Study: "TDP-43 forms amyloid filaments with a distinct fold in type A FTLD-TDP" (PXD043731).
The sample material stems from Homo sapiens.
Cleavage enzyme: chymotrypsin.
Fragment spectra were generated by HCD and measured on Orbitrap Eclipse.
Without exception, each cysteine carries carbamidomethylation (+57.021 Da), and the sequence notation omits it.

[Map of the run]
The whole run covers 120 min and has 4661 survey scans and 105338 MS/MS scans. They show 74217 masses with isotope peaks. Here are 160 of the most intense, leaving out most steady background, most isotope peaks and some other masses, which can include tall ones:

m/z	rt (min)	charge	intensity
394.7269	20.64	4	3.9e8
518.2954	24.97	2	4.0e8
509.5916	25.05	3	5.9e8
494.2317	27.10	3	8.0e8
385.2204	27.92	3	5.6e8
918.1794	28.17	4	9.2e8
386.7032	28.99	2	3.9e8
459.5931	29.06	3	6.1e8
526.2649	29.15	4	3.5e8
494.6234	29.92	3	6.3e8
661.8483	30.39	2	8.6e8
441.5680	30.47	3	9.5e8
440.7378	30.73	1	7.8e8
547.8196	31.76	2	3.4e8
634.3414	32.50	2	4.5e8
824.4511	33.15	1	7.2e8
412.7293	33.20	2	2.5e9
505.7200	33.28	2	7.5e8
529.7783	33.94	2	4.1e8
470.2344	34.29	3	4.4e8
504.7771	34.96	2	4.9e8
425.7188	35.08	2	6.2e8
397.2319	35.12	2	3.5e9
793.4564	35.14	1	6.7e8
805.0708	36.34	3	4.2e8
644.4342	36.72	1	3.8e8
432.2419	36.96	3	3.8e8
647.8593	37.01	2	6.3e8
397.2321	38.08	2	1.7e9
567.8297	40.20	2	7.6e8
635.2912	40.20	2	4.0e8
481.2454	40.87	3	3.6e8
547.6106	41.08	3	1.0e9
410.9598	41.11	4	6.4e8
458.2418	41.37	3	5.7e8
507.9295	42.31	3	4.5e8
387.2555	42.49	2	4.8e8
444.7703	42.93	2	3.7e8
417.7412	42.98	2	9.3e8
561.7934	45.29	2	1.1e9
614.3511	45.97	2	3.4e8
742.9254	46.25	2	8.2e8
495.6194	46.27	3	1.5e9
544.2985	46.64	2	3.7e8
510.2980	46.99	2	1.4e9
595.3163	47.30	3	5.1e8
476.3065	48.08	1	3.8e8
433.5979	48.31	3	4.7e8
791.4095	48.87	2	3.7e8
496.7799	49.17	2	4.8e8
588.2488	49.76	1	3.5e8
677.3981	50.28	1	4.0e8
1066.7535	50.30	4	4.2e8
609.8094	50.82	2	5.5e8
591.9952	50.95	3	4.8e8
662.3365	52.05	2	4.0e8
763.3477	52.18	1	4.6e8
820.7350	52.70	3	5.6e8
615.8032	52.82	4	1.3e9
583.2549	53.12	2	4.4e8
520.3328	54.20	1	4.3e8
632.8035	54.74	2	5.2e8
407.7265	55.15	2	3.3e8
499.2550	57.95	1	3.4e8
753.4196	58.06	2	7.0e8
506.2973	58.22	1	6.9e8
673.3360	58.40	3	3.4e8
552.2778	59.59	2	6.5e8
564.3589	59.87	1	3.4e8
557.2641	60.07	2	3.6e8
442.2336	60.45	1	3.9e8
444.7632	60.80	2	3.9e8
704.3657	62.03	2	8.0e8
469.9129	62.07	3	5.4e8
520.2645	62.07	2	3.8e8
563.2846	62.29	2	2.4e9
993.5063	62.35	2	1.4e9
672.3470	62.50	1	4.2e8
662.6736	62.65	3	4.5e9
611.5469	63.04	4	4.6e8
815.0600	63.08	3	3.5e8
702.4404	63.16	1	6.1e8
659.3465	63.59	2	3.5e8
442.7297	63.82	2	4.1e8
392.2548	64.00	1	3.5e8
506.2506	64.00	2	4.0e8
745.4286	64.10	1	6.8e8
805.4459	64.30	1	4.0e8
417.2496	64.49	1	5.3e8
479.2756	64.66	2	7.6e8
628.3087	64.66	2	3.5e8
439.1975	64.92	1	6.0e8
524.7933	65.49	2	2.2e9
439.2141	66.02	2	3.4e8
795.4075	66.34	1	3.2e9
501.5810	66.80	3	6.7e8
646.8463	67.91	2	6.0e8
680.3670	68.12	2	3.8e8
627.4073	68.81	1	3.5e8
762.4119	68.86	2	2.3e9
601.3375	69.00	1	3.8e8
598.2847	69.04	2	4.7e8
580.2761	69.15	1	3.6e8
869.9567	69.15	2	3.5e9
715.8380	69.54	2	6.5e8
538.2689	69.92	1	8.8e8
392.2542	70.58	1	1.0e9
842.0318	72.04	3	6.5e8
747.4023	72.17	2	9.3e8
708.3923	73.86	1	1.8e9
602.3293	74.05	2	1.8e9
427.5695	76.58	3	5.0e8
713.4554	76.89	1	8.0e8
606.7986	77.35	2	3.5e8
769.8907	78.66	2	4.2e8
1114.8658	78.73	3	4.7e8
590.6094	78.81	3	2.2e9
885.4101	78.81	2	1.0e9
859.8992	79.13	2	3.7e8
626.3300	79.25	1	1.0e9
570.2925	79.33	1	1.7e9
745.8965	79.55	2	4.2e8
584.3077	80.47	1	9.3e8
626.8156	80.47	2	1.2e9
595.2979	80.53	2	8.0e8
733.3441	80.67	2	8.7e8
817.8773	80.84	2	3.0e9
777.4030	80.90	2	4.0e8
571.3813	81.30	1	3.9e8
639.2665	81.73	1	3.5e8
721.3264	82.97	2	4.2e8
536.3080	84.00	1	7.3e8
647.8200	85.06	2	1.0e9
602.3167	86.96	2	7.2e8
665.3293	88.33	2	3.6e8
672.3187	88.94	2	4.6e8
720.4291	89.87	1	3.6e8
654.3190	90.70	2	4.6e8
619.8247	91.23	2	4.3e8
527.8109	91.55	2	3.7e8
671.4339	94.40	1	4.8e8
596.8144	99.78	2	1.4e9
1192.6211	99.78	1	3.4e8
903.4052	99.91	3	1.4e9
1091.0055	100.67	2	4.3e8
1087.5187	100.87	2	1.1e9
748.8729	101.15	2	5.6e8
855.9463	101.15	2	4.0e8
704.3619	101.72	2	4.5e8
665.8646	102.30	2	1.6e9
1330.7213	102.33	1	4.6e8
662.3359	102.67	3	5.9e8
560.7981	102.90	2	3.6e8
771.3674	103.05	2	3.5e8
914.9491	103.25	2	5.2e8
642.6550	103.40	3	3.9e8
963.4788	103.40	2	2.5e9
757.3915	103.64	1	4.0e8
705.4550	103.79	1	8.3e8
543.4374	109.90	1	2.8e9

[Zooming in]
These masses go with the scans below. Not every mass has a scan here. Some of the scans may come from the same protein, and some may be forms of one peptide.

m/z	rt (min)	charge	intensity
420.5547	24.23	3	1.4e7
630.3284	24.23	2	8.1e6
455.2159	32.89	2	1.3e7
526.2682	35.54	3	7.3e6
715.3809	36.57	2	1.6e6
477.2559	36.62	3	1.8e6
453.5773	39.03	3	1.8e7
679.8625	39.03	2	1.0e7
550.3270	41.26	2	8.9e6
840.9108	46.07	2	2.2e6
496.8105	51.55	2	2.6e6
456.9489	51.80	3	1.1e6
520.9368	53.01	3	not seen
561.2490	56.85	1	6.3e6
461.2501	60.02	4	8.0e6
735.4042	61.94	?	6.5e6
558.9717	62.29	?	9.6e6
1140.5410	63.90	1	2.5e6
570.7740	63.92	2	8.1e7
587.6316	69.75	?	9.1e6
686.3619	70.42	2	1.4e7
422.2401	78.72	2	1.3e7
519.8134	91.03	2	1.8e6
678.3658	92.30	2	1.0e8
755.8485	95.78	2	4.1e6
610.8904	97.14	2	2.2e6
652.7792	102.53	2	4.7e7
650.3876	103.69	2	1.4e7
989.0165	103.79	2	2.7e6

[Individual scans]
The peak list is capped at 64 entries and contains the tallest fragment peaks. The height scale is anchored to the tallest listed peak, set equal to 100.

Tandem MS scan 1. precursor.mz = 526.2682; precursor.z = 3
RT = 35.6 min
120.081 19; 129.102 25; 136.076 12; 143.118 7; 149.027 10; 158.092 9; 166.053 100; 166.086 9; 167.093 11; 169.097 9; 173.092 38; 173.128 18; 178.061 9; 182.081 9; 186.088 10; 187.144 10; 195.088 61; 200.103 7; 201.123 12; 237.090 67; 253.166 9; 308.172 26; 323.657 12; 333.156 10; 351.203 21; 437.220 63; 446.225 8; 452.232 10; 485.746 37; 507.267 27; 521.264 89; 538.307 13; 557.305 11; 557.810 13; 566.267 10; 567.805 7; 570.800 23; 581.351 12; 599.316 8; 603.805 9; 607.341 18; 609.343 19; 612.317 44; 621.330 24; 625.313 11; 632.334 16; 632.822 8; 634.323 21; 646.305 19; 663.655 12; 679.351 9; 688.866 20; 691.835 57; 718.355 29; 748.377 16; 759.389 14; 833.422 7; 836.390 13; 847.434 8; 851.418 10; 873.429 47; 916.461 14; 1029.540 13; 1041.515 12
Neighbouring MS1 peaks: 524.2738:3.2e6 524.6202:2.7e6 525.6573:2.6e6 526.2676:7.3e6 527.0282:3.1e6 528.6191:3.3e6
Fragment matches:
y1 +M[Oxidation]: 166.05
y2 +A: 237.09
b2 +GH: 195.09
b3 +I: 308.17
b7: 646.31
b7++: 323.66
b8 +I: 759.39
b9 +N: 873.43
b9++: 437.22
b10++ +P: 485.75
b11 +A: 1041.52
b11++: 521.26
b12++ +V: 570.80
y2-CH4SO: 173.09
b13-H2O++: 612.32
a2: 167.09
PA internal: 169.10
IS-CO internal: 173.13
IS internal: 201.12
Peptide matches:
1) GHISGGHINPAVTVAM[Oxidation] (0.99)
Source protein: Aquaporin-4 (AQP4, P55087)

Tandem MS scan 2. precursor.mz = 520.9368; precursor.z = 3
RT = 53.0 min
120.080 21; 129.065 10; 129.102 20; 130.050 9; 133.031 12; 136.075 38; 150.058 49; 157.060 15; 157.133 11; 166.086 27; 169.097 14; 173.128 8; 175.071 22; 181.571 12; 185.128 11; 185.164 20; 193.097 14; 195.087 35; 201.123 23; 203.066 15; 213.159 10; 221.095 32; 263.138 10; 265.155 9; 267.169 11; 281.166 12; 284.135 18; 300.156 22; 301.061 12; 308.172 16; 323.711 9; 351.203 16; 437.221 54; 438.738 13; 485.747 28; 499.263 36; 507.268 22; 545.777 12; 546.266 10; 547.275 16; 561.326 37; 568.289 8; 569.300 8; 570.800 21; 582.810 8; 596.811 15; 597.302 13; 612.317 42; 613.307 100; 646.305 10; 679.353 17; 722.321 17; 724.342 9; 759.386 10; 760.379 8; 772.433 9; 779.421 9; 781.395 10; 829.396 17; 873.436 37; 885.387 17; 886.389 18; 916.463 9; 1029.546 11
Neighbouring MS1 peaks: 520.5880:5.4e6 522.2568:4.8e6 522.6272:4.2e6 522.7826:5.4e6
Compared with scan 1, this peptide measures about 15.99 Da lighter. The peaks in common include that scan's b2, b3, b7, b8, b9, b9++, b10++ and b12++. Shifted by that mass: scan 1's y1 to 150.06, y2 to 221.10.
Fragment matches:
y1 +M: 150.06
y2 +A: 221.10
b2 +GH: 195.09
b3 +I: 308.17
b7: 646.31
b8 +I: 759.39
b9 +N: 873.44
b9++: 437.22
b10++ +P: 485.75
b12++ +AV: 570.80
b13-H2O++: 612.32
Peptide matches:
1) GHISGGHINPAVTVAM (0.99)
Source protein: Aquaporin-4 (AQP4, P55087)

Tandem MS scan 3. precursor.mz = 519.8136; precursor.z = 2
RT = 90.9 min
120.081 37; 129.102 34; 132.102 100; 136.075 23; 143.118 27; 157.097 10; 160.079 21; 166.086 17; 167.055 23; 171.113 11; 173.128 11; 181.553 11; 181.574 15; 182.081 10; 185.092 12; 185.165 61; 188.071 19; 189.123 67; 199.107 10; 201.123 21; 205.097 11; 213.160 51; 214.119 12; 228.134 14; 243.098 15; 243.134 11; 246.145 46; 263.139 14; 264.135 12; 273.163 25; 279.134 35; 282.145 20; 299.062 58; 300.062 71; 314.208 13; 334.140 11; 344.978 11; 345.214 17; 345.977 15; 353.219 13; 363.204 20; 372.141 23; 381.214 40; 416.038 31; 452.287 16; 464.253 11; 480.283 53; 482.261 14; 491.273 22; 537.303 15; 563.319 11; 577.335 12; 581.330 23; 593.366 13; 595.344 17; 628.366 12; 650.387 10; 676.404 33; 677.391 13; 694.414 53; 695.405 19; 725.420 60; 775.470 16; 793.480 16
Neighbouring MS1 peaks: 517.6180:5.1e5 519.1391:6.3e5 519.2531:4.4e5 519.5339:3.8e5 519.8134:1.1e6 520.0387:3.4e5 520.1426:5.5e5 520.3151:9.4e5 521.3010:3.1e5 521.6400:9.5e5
Fragment matches:
y1 +L: 132.10
y2 +G: 189.12
y3 +G: 246.15
y4 +V: 345.21
y7 +PSV: 628.37
y8 +P: 725.42
b2 +LV: 213.16
b3 +T: 314.21
b6 +PPS: 595.34
b7 +V: 694.41
b8 +V: 793.48
y2-H2O: 171.11
y3-H2O: 228.13
b6-H2O: 577.34
b7-H2O: 676.40
b8-H2O: 775.47
a2: 185.17
VGG internal: 214.12
PPS-H2O internal: 264.14
PPS internal: 282.15
PPSV internal: 381.21
PPSVV internal: 480.28
PPSVVG internal: 537.30
Peptide matches:
1) LVTPPSVVGGL (0.99)
Source protein: Aquaporin-4 (AQP4, P55087)

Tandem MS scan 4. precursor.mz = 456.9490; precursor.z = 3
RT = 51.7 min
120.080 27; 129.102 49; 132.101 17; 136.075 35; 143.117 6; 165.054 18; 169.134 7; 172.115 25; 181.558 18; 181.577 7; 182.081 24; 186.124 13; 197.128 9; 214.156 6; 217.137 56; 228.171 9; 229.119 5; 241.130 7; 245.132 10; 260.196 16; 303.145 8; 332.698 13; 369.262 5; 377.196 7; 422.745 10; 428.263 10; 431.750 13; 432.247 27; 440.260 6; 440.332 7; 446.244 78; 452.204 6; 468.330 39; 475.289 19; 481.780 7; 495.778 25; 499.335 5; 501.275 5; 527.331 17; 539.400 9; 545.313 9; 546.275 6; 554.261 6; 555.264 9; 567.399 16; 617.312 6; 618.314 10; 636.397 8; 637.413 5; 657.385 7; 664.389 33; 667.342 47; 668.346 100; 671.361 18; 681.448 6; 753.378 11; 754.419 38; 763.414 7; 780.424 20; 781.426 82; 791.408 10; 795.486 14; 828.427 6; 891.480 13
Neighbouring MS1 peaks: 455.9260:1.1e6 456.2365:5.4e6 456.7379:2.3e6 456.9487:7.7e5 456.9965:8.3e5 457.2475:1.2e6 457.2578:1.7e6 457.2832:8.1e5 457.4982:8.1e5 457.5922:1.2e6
Fragment matches:
y1 +L: 132.10
y5: 475.29
b3 +RLV: 369.26
b4 +V: 468.33
b5 +V: 567.40
b7 +GG: 681.45
b9 +GG: 795.49
a5: 539.40
Peptide matches:
1) RLVVVGGGGVGKSAL (0.90)
Source protein: Ras-related protein R-Ras2 (RRAS2, P62070)

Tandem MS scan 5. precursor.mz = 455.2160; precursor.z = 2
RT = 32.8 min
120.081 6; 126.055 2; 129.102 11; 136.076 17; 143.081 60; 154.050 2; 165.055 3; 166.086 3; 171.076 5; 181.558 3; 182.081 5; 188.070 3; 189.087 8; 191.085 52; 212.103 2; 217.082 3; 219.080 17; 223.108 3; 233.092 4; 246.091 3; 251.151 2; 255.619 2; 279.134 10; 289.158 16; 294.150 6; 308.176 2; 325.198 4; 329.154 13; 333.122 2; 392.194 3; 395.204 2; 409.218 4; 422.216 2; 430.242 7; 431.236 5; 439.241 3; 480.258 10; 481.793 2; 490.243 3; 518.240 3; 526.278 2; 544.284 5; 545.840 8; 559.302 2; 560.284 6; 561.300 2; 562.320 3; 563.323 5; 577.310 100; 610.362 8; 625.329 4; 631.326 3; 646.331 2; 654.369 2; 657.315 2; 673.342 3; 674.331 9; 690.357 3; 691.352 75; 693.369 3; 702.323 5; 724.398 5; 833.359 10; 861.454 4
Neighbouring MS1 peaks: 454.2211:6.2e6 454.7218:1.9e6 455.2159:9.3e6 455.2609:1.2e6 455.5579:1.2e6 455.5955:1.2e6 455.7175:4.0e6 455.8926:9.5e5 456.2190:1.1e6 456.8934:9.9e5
Fragment matches:
y1 +F: 166.09
y3 +RS: 409.22
y4 +A: 480.26
y5 +P: 577.31
y5++: 289.16
y6 +N: 691.35
b2 +SM: 219.08
b3 +N: 333.12
b6 +PAR: 657.32
y3-NH3: 392.19
y5-H2O: 559.30
y5-NH3: 560.28
y6-H2O: 673.34
y6-NH3: 674.33
a2: 191.09
NP internal: 212.10
MN internal: 246.09
PAR internal: 325.20
NPAR internal: 439.24
Imm-F: 120.08
Peptide matches:
1) SMNPARSF (0.99)
Source protein: Aquaporin-4 (AQP4, P55087) (or a close relative)

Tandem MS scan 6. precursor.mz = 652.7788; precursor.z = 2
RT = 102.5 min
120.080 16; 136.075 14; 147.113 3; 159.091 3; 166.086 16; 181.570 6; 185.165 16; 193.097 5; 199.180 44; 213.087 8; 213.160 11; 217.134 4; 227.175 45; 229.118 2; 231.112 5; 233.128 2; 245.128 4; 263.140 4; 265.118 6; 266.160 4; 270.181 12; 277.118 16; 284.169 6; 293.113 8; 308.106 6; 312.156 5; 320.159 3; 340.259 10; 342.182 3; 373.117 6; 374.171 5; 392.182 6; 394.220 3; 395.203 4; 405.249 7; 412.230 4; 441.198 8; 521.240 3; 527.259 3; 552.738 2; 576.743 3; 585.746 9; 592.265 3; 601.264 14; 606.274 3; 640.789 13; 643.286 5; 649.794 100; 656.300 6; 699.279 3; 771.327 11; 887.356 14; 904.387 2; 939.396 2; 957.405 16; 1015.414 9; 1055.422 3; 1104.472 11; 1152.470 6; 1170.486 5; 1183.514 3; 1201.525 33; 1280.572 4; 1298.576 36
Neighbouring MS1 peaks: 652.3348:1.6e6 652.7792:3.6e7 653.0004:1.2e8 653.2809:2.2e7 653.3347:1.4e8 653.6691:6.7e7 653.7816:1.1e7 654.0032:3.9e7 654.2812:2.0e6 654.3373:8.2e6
Fragment matches:
y1 +F: 166.09
y5: 606.27
b2 +EY: 293.11
b3 +V: 392.18
b5 +FC: 699.28
y2-H2O: 277.12
b3-H2O: 374.17
b4-H2O: 521.24
a2: 265.12
Imm-F: 120.08
Imm-Y: 136.08
Peptide matches:
1) EYVFCPDVEF (0.75)
2) something unlisted (0.25)
Source protein: Aquaporin-4 (AQP4, P55087), if the peptide is right

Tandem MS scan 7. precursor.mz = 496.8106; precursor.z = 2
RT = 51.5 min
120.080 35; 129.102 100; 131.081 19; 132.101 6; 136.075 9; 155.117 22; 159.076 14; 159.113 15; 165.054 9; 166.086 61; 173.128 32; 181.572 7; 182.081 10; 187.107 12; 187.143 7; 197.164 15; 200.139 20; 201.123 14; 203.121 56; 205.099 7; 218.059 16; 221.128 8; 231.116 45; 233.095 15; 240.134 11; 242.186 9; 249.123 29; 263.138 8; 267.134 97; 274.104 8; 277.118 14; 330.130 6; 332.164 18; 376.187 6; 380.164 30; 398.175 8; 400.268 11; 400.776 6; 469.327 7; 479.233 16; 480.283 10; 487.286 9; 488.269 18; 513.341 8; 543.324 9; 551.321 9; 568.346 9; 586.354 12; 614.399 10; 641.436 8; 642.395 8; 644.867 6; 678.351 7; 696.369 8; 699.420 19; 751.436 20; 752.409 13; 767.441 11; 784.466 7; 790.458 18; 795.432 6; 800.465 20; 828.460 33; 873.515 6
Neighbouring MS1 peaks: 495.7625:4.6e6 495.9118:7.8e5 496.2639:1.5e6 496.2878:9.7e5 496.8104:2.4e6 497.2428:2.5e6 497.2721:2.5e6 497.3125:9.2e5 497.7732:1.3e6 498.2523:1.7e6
Fragment matches:
y1 +F: 166.09
y4 +KSV: 480.28
y5 +A: 551.32
y7 +SI: 751.44
b2 +KI: 242.19
b5 +SIA: 513.34
b6 +K: 641.44
Imm-F: 120.08
Peptide matches:
1) KISIAKSVF (0.90)
Source protein: Aquaporin-4 (AQP4, P55087)

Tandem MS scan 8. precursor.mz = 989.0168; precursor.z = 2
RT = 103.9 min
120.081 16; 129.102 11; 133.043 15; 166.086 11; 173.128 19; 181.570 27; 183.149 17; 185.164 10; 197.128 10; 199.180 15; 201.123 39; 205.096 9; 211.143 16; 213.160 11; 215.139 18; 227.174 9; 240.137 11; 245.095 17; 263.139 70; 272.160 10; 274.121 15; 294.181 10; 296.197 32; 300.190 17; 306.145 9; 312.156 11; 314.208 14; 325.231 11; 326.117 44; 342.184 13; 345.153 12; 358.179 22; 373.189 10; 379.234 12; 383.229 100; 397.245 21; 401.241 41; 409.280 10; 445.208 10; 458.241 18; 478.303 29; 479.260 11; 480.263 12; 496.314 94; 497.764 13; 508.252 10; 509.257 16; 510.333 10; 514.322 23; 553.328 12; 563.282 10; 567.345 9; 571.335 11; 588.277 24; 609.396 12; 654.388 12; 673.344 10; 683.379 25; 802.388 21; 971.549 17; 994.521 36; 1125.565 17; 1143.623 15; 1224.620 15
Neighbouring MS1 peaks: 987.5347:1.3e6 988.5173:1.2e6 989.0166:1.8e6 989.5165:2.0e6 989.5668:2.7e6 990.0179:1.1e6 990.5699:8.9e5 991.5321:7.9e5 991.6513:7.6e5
Fragment matches:
y1 +F: 166.09
y2 +C: 326.12
b7: 683.38
b10 +PVD: 994.52
b10++: 497.76
b11 +M: 1125.57
b11++: 563.28
b12 +V: 1224.62
Imm-F: 120.08
Imm-C(cam): 133.04
Peptide matches:
1) GGTEKPLPVDMVLISLCF isolated at M+1 (0.90)
Source protein: Aquaporin-4 (AQP4, P55087)

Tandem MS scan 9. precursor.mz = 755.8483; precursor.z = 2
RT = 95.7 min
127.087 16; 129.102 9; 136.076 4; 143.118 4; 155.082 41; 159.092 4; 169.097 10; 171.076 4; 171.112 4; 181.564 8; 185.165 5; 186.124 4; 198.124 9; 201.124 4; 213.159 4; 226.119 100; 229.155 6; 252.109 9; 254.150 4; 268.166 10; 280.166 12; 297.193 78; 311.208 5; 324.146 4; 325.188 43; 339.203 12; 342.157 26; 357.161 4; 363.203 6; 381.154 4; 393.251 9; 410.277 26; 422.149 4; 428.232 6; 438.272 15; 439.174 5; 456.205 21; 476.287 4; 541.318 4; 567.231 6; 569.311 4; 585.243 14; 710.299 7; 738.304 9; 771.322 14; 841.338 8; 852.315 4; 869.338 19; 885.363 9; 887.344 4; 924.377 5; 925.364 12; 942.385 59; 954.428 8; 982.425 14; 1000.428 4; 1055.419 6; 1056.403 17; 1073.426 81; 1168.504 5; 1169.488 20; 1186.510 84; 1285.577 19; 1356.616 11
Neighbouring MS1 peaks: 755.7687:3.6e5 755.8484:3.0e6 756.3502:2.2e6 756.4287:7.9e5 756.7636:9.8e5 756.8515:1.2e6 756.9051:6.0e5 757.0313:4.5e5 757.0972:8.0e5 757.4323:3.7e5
Fragment matches:
y2 +HW: 342.16
y4 +EN: 585.24
y5 +W: 771.32
y6 +N: 885.36
y7 +G: 942.39
y8 +M: 1073.43
y9 +I: 1186.51
y10 +V: 1285.58
y11 +A: 1356.62
b2 +GP: 155.08
b3 +A: 226.12
b4 +V: 325.19
b5 +I: 438.27
b6 +M: 569.31
y2-H2O: 324.15
y3-NH3: 439.17
y4-H2O: 567.23
y7-H2O: 924.38
y7-NH3: 925.36
y8-H2O: 1055.42
y8-NH3: 1056.40
y9-H2O: 1168.50
y9-NH3: 1169.49
a2: 127.09
a3: 198.12
a4: 297.19
a5: 410.28
a6: 541.32
AV-CO internal: 143.12
PA internal: 169.10
AV internal: 171.11
VI-CO internal: 185.17
VI internal: 213.16
NH internal: 252.11
PAV internal: 268.17
ENH internal: 381.15
Imm-W: 159.09
Peptide matches:
1) GPAVIMGNWENHW (0.99)
Source protein: Aquaporin-4 (AQP4, P55087)

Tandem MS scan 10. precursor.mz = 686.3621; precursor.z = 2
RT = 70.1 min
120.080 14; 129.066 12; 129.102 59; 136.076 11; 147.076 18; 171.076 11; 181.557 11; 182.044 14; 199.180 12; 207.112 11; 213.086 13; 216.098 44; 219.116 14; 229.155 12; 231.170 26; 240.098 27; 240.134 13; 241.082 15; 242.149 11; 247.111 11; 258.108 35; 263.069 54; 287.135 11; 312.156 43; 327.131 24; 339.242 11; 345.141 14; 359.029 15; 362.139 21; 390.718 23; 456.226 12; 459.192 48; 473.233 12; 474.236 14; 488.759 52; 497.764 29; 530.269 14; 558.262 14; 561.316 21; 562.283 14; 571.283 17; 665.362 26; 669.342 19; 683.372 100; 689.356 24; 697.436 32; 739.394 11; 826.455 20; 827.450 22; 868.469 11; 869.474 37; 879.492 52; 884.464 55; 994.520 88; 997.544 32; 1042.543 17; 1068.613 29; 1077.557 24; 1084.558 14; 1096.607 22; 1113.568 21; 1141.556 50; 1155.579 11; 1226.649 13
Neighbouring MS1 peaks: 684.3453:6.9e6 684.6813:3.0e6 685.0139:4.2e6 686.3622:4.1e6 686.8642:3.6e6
Fragment matches:
y2 +VL: 231.17
y6: 689.36
b3 +GGT: 216.10
b4 +E: 345.14
b5 +K: 473.23
b7 +PL: 683.37
b8++ +P: 390.72
b9 +V: 879.49
b10 +D: 994.52
b10++: 497.76
b11 +M[Oxidation]: 1141.56
b11++: 571.28
b4-H2O: 327.13
b7-H2O: 665.36
b10-H2O++: 488.76
b11-CH4SO: 1077.56
b11-H2O++: 562.28
a11: 1113.57
PVD internal: 312.16
KPL internal: 339.24
VDM[Oxidation] internal: 362.14
PVDM[Oxidation] internal: 459.19
PVDM[Oxidation]V internal: 558.26
Peptide matches:
1) GGTEKPLPVDM[Oxidation]VL (0.99)
Source protein: Aquaporin-4 (AQP4, P55087)

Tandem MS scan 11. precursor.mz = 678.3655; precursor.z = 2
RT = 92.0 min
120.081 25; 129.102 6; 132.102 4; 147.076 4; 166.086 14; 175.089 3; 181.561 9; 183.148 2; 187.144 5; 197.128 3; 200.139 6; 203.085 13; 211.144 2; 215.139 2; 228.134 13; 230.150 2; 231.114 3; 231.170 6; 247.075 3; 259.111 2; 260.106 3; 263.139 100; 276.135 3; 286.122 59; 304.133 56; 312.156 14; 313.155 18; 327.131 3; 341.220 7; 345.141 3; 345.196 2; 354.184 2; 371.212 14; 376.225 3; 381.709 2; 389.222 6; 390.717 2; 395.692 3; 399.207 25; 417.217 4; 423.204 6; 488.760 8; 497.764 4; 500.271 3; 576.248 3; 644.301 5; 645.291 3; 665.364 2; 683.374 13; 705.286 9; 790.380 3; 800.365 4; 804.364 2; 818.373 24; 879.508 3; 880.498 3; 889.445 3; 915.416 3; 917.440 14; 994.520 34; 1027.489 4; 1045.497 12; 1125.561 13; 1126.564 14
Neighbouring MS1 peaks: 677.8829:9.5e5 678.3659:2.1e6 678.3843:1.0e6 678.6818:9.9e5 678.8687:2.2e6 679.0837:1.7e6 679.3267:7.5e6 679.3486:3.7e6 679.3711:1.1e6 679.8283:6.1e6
Against scan 10, the neutral mass is about 15.99 Da lighter. Recurring here: scan 10's b4, b7, b8++, b10, b10++ and y2. Shifted by that mass: that scan's b11 to 1125.56.
Fragment matches:
y1 +L: 132.10
y2 +V: 231.17
b4: 345.14
b7 +KPL: 683.37
b8++ +P: 390.72
b10 +VD: 994.52
b10++: 497.76
b11 +M: 1125.56
b4-H2O: 327.13
b7-H2O: 665.36
b8-H2O++: 381.71
b10-H2O++: 488.76
b11 isotope: 1126.56
Peptide matches:
1) GGTEKPLPVDMVL (0.90)
Source protein: Aquaporin-4 (AQP4, P55087)

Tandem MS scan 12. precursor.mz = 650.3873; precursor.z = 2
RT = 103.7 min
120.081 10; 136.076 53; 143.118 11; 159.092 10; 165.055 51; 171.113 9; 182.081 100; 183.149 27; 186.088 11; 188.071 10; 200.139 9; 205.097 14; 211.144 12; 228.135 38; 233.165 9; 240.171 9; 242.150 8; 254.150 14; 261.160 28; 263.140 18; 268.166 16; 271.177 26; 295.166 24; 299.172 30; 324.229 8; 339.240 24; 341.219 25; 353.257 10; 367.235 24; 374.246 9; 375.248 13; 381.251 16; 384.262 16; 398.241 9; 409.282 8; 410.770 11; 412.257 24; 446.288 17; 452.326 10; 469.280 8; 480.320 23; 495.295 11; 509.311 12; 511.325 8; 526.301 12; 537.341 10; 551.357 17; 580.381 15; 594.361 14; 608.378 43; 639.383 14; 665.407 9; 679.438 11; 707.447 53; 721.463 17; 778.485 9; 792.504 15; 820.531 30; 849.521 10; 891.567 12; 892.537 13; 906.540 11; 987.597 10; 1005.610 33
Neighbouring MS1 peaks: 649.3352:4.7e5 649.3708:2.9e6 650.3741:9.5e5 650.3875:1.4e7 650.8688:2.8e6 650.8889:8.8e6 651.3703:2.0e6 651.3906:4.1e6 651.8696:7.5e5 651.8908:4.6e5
Fragment matches:
y1 +Y: 182.08
y2 +L: 295.17
b3 +VGP: 254.15
b4 +I: 367.24
b5 +I: 480.32
b6 +G: 537.34
b7 +A: 608.38
b8 +V: 707.45
b9 +L: 820.53
b10 +A: 891.57
b12 +GG: 1005.61
b12-H2O: 987.60
a4: 339.24
a5: 452.33
a7: 580.38
AGG internal: 186.09
GAV internal: 228.14
IGA internal: 242.15
GPI internal: 268.17
LAGG internal: 299.17
PII internal: 324.23
IGAV internal: 341.22
GPII internal: 381.25
PIIGAV internal: 551.36
Imm-Y: 136.08
Peptide matches:
1) VGPIIGAVLAGGLY (0.99)
Source protein: Aquaporin-4 (AQP4, P55087)

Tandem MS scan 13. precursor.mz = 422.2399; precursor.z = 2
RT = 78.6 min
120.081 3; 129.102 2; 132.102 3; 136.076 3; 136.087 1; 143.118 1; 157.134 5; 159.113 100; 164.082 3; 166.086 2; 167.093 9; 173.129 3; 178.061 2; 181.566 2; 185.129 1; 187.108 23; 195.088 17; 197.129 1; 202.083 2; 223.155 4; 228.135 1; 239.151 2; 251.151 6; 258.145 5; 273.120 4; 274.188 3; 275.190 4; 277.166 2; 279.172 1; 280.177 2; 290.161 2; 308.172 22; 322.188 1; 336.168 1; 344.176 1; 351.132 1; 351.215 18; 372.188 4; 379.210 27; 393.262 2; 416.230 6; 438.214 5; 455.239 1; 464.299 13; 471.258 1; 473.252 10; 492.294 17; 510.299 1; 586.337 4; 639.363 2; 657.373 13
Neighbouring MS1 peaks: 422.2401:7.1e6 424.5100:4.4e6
Fragment matches:
y1 +F: 166.09
y2 +L: 279.17
y3 +H: 416.23
y4 +G: 473.25
y5 +I: 586.34
y6 +A: 657.37
b2 +SV: 187.11
b3 +A: 258.15
y4-H2O: 455.24
a2: 159.11
AI-CO internal: 157.13
GH-CO internal: 167.09
AI internal: 185.13
GH internal: 195.09
HL-CO internal: 223.16
HL internal: 251.15
IGH internal: 308.17
AIGH internal: 379.21
Imm-F: 120.08
Peptide matches:
1) SVAIGHLF (0.95)
Source protein: Aquaporin-4 (AQP4, P55087)

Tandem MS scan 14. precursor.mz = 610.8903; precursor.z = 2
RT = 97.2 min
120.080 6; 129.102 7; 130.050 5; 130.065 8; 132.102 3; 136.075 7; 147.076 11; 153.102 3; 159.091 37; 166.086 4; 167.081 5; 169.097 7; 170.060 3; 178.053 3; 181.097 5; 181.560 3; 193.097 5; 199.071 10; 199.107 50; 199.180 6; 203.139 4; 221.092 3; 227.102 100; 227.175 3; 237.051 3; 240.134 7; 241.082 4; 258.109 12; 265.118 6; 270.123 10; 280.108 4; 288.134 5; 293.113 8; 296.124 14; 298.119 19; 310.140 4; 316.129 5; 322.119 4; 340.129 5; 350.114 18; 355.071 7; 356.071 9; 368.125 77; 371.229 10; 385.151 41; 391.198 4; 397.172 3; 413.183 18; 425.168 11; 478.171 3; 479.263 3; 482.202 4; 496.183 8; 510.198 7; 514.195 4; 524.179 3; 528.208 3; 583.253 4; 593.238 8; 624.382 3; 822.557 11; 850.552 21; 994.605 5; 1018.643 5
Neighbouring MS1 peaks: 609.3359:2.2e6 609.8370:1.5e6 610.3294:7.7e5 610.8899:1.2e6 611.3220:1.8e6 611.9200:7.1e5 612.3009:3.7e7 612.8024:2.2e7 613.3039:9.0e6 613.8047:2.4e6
Fragment matches:
y1 +L: 132.10
y2 +A: 203.14
y4 +PA: 371.23
y10: 994.61
b2 +LL: 227.18
b8: 850.55
b10 +PA: 1018.64
a2: 199.18
a8: 822.56
Peptide matches:
1) LLPRLTGVPAAL (0.35)
2) something unlisted (0.65)
Source protein: Peroxisomal bifunctional enzyme (EHHADH, Q08426), if the peptide is right

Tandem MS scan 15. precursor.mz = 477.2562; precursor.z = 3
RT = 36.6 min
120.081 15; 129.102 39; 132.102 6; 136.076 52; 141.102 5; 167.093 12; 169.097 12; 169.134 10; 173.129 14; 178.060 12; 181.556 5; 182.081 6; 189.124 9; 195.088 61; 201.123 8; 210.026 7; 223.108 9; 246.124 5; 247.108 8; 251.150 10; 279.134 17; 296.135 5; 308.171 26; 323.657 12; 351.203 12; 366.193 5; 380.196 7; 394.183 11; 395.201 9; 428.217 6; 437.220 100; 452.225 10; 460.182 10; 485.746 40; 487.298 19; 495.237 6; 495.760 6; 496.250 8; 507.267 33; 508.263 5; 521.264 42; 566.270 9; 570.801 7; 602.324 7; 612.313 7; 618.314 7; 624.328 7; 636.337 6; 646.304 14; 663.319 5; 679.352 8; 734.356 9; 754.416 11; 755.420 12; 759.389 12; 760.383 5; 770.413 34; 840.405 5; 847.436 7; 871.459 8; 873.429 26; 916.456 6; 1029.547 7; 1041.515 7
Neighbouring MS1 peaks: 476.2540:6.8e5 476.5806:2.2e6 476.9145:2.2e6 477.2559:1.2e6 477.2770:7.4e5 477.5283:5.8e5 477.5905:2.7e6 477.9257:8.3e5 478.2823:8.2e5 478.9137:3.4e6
Compared with scan 2, the neutral mass is about 131.04 Da lighter. The peaks in common include that scan's b2, b3, b7, b8, b9, b9++, b10++ and b12++.
Fragment matches:
y2 +VA: 189.12
b2 +GH: 195.09
b3 +I: 308.17
b4 +S: 395.20
b5 +G: 452.23
b7 +GH: 646.30
b7++: 323.66
b8 +I: 759.39
b8++: 380.20
b9 +N: 873.43
b9++: 437.22
b10++ +P: 485.75
b11 +A: 1041.52
b11++: 521.26
b12++ +V: 570.80
b6-H2O++: 246.12
b9-H2O++: 428.22
b13-H2O++: 612.31
a2: 167.09
a7: 618.31
PA-CO internal: 141.10
PA internal: 169.10
IS-CO internal: 173.13
IS internal: 201.12
HI internal: 251.15
Peptide matches:
1) GHISGGHINPAVTVA (0.99)
Source protein: Aquaporin-4 (AQP4, P55087)

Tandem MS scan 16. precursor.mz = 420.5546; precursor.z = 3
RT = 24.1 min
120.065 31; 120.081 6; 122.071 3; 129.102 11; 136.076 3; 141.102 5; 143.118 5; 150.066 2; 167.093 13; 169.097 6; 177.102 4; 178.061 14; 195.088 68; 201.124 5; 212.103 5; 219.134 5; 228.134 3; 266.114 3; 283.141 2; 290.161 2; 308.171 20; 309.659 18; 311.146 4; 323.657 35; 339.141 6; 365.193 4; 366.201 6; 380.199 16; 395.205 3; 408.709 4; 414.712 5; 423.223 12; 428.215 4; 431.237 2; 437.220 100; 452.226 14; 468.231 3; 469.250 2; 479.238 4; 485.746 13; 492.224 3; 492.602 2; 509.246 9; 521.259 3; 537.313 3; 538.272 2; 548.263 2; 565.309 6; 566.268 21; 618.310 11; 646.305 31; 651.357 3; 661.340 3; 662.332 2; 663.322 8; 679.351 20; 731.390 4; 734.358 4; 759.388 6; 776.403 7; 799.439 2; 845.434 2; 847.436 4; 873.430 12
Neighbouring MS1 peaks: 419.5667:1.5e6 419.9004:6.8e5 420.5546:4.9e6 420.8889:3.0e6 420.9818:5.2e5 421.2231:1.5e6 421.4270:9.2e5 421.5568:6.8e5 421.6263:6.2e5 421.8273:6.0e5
Relative to scan 15, the neutral mass is about 170.10 Da lighter. Recurring here: scan 15's b7, b7++, b8, b8++, b9, b9++, b10++ and b11++.
Fragment matches:
y1 +T: 120.07
y2 +V: 219.13
b2 +GH: 195.09
b3 +I: 308.17
b4 +S: 395.21
b5 +G: 452.23
b6 +G: 509.25
b7 +H: 646.31
b7++: 323.66
b8 +I: 759.39
b8++: 380.20
b9 +N: 873.43
b9++: 437.22
b10++ +P: 485.75
b11++ +A: 521.26
y2-H2O: 201.12
y9-H2O: 847.44
y10-NH3++: 468.23
b3-H2O: 290.16
b9-H2O++: 428.22
a2: 167.09
a7: 618.31
a8: 731.39
a9: 845.43
PA-CO internal: 141.10
PA internal: 169.10
NP internal: 212.10
IN internal: 228.13
NPA internal: 283.14
SGGH internal: 339.14
HIN internal: 365.19
Peptide matches:
1) GHISGGHINPAVT (0.99)
Source protein: Aquaporin-4 (AQP4, P55087)

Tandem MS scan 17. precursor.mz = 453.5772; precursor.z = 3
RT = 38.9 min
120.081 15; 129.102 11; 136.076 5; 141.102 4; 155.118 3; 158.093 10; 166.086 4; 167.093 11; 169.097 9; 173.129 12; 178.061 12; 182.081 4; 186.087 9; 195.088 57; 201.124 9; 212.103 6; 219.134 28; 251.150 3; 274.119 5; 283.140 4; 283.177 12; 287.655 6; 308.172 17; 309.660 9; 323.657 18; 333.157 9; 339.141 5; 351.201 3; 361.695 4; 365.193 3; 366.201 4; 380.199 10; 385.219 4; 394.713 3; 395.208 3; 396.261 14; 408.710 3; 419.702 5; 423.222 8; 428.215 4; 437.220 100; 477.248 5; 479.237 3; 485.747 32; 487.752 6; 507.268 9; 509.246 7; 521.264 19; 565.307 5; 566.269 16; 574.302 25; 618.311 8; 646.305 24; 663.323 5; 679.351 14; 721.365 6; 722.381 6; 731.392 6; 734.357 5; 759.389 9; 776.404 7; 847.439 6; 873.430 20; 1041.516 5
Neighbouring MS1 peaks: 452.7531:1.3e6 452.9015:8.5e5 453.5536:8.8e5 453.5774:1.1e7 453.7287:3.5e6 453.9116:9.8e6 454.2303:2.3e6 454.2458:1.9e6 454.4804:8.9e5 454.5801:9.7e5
Against scan 15, the neutral mass is about 71.04 Da lighter. Shared peaks include scan 15's b7++, b8, b8++, b9, b9++, b10++, b11 and b11++.
Fragment matches:
y2 +TV: 219.13
b2 +GH: 195.09
b3 +I: 308.17
b4 +S: 395.21
b6 +GG: 509.25
b7 +H: 646.31
b7++: 323.66
b8 +I: 759.39
b8++: 380.20
b9 +N: 873.43
b9++: 437.22
b10++ +P: 485.75
b11 +A: 1041.52
b11++: 521.26
y2-H2O: 201.12
b9-H2O++: 428.22
a2: 167.09
a7: 618.31
a8: 731.39
PA-CO internal: 141.10
PA internal: 169.10
NP internal: 212.10
HI internal: 251.15
NPA internal: 283.14
SGGH internal: 339.14
HIN internal: 365.19
Peptide matches:
1) GHISGGHINPAVTV (0.99)
Source protein: Aquaporin-4 (AQP4, P55087)

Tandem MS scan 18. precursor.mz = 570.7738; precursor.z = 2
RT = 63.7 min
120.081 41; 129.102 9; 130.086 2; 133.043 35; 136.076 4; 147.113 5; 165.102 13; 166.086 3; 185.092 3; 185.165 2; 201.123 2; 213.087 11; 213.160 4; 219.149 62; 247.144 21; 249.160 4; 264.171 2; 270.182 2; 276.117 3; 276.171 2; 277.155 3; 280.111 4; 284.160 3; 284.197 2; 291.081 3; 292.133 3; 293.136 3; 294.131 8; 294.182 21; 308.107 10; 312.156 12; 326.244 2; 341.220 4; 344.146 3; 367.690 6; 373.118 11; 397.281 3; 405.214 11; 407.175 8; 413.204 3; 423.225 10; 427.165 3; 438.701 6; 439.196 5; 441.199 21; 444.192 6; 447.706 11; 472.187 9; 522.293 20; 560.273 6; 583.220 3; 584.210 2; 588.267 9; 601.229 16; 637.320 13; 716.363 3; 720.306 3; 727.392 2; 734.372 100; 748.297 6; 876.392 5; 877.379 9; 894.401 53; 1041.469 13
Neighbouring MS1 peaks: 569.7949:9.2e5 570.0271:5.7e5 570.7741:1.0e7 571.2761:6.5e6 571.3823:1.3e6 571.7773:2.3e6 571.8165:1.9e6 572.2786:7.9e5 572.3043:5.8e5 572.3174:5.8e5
Fragment matches:
y1 +K: 147.11
y2 +F: 294.18
y3 +E: 423.23
y4 +V: 522.29
y5 +D: 637.32
y6 +P: 734.37
y6++: 367.69
y7 +C: 894.40
y7++: 447.71
y8 +F: 1041.47
b2 +VF: 247.14
b3 +C: 407.18
y1-H2O: 129.10
y1-NH3: 130.09
y2-H2O: 276.17
y2-NH3: 277.16
y3-H2O: 405.21
y6-H2O: 716.36
y7-H2O: 876.39
y7-NH3: 877.38
y7-H2O++: 438.70
y7-NH3++: 439.20
a2: 219.15
PD-CO internal: 185.09
PD internal: 213.09
FC-CO internal: 280.11
FC internal: 308.11
PDV internal: 312.16
DVE internal: 344.15
CPD internal: 373.12
PDVE internal: 441.20
CPDV internal: 472.19
PDVEF internal: 588.27
Imm-F: 120.08
Imm-C(cam): 133.04
Peptide matches:
1) VFCPDVEFK (0.99)
Source protein: Aquaporin-4 (AQP4, P55087)

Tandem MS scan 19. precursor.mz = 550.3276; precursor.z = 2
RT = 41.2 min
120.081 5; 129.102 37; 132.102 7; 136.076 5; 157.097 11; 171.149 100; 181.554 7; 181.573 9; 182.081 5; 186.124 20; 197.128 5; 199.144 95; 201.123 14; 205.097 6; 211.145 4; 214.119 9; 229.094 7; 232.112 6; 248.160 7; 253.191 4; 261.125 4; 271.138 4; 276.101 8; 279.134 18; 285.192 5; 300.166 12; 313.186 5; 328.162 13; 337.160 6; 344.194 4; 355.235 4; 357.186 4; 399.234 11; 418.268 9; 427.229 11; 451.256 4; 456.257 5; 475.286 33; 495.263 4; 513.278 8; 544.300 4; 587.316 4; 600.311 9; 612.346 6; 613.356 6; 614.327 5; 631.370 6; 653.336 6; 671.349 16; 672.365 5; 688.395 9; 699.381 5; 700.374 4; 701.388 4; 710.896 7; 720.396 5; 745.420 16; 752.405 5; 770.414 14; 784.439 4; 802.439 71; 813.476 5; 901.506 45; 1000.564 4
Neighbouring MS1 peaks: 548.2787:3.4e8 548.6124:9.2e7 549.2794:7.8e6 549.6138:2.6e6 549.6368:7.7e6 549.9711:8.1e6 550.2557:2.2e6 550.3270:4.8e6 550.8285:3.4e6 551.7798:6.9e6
Relative to scan 4, this peptide measures about 269.18 Da lighter. Recurring here: that scan's y1 and y5. Moved by the same mass: that scan's b4 to 199.14 (b2 here).
Fragment matches:
y1 +L: 132.10
y4 +KSA: 418.27
y5 +G: 475.29
y7 +GV: 631.37
y8 +G: 688.40
y9 +G: 745.42
y10 +G: 802.44
y11 +V: 901.51
y11++: 451.26
y12 +V: 1000.56
b2 +VV: 199.14
b4 +VG: 355.24
y7-H2O: 613.36
y10-H2O: 784.44
a2: 171.15
VG-CO internal: 129.10
VG internal: 157.10
GK internal: 186.12
VGG internal: 214.12
GGGG internal: 229.09
VGGG internal: 271.14
VGK internal: 285.19
VVGG internal: 313.19
GKSA internal: 344.19
Peptide matches:
1) VVVGGGGVGKSAL (0.99)
Source protein: Ras-related protein R-Ras2 (RRAS2, P62070) (or a close relative)

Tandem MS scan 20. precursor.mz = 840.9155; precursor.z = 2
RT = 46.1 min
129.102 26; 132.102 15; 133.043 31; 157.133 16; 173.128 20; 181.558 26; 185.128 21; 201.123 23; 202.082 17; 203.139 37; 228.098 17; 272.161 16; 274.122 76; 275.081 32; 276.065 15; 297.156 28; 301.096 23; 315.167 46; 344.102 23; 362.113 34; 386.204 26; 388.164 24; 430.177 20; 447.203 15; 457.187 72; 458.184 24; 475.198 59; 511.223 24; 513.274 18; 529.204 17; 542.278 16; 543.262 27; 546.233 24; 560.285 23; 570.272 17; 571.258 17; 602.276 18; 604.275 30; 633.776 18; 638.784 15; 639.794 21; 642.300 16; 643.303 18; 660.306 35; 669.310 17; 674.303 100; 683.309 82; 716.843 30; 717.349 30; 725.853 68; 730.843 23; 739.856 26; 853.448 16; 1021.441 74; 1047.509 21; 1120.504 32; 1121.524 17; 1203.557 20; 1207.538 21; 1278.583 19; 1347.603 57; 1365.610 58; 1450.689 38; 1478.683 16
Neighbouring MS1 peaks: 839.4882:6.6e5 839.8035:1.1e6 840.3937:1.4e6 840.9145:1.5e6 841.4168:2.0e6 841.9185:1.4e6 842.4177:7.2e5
Fragment matches:
y1 +L: 132.10
y2 +A: 203.14
b9: 1021.44
b9++: 511.22
b10 +V: 1120.50
b12 +TG: 1278.58
b12++: 639.79
b13 +S: 1365.61
b13++: 683.31
b14 +I: 1478.68
b14++: 739.86
y2-H2O: 185.13
b3-H2O: 301.10
b11-H2O: 1203.56
b11-H2O++: 602.28
b13-H2O: 1347.60
b13-H2O++: 674.30
b14-H2O++: 730.84
SIA internal: 272.16
Imm-C(cam): 133.04
Peptide matches:
1) ASCDSKRTDVTGSIAL (0.90)
Source protein: Aquaporin-4 (AQP4, P55087)

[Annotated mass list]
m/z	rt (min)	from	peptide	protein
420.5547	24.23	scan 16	GHISGGHINPAVT	AQP4
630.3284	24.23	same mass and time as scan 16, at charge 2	GHISGGHINPAVT	AQP4
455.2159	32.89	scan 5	SMNPARSF	AQP4 (or a close relative)
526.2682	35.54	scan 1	GHISGGHINPAVTVAM[Oxidation]	AQP4
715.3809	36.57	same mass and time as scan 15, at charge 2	GHISGGHINPAVTVA	AQP4
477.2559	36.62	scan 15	GHISGGHINPAVTVA	AQP4
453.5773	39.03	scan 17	GHISGGHINPAVTV	AQP4
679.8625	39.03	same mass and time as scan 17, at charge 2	GHISGGHINPAVTV	AQP4
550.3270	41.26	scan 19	VVVGGGGVGKSAL	RRAS2 (or a close relative)
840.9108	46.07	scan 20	ASCDSKRTDVTGSIAL	AQP4
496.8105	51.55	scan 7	KISIAKSVF	AQP4
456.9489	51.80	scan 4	RLVVVGGGGVGKSAL	RRAS2
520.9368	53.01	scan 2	GHISGGHINPAVTVAM	AQP4
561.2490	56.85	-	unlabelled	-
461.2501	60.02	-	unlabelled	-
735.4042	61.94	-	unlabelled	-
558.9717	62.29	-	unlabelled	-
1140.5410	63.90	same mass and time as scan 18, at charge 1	VFCPDVEFK	AQP4
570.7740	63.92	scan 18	VFCPDVEFK	AQP4
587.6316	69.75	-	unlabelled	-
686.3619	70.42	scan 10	GGTEKPLPVDM[Oxidation]VL	AQP4
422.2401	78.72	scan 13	SVAIGHLF	AQP4
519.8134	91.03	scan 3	LVTPPSVVGGL	AQP4
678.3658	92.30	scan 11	GGTEKPLPVDMVL	AQP4
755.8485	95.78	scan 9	GPAVIMGNWENHW	AQP4
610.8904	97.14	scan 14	LLPRLTGVPAAL (only a guess)	EHHADH, if the peptide is right
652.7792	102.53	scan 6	EYVFCPDVEF (uncertain)	AQP4, if the peptide is right
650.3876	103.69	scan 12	VGPIIGAVLAGGLY	AQP4
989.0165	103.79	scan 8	GGTEKPLPVDMVLISLCF isolated at M+1	AQP4

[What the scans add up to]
- Scans 1, 2, 3, 5, 7, 8, 9, 10, 11, 12, 13, 15, 16, 17, 18 and 20: 14 peptides of Aquaporin-4 (AQP4, P55087). These scans cover residues 60-77, 89-104, 109-117, 135-145, 176-191, 196-203, 211-231, 235-248 and 251-259 of its 323 residues. 1 of the peptides could also come from a close relative. Scan 6 may belong here too.
- Scans 4 and 19: 2 peptides of Ras-related protein R-Ras2 (RRAS2, P62070). These scans cover residues 16-30 of its 204 residues. 1 of the peptides could also come from a close relative.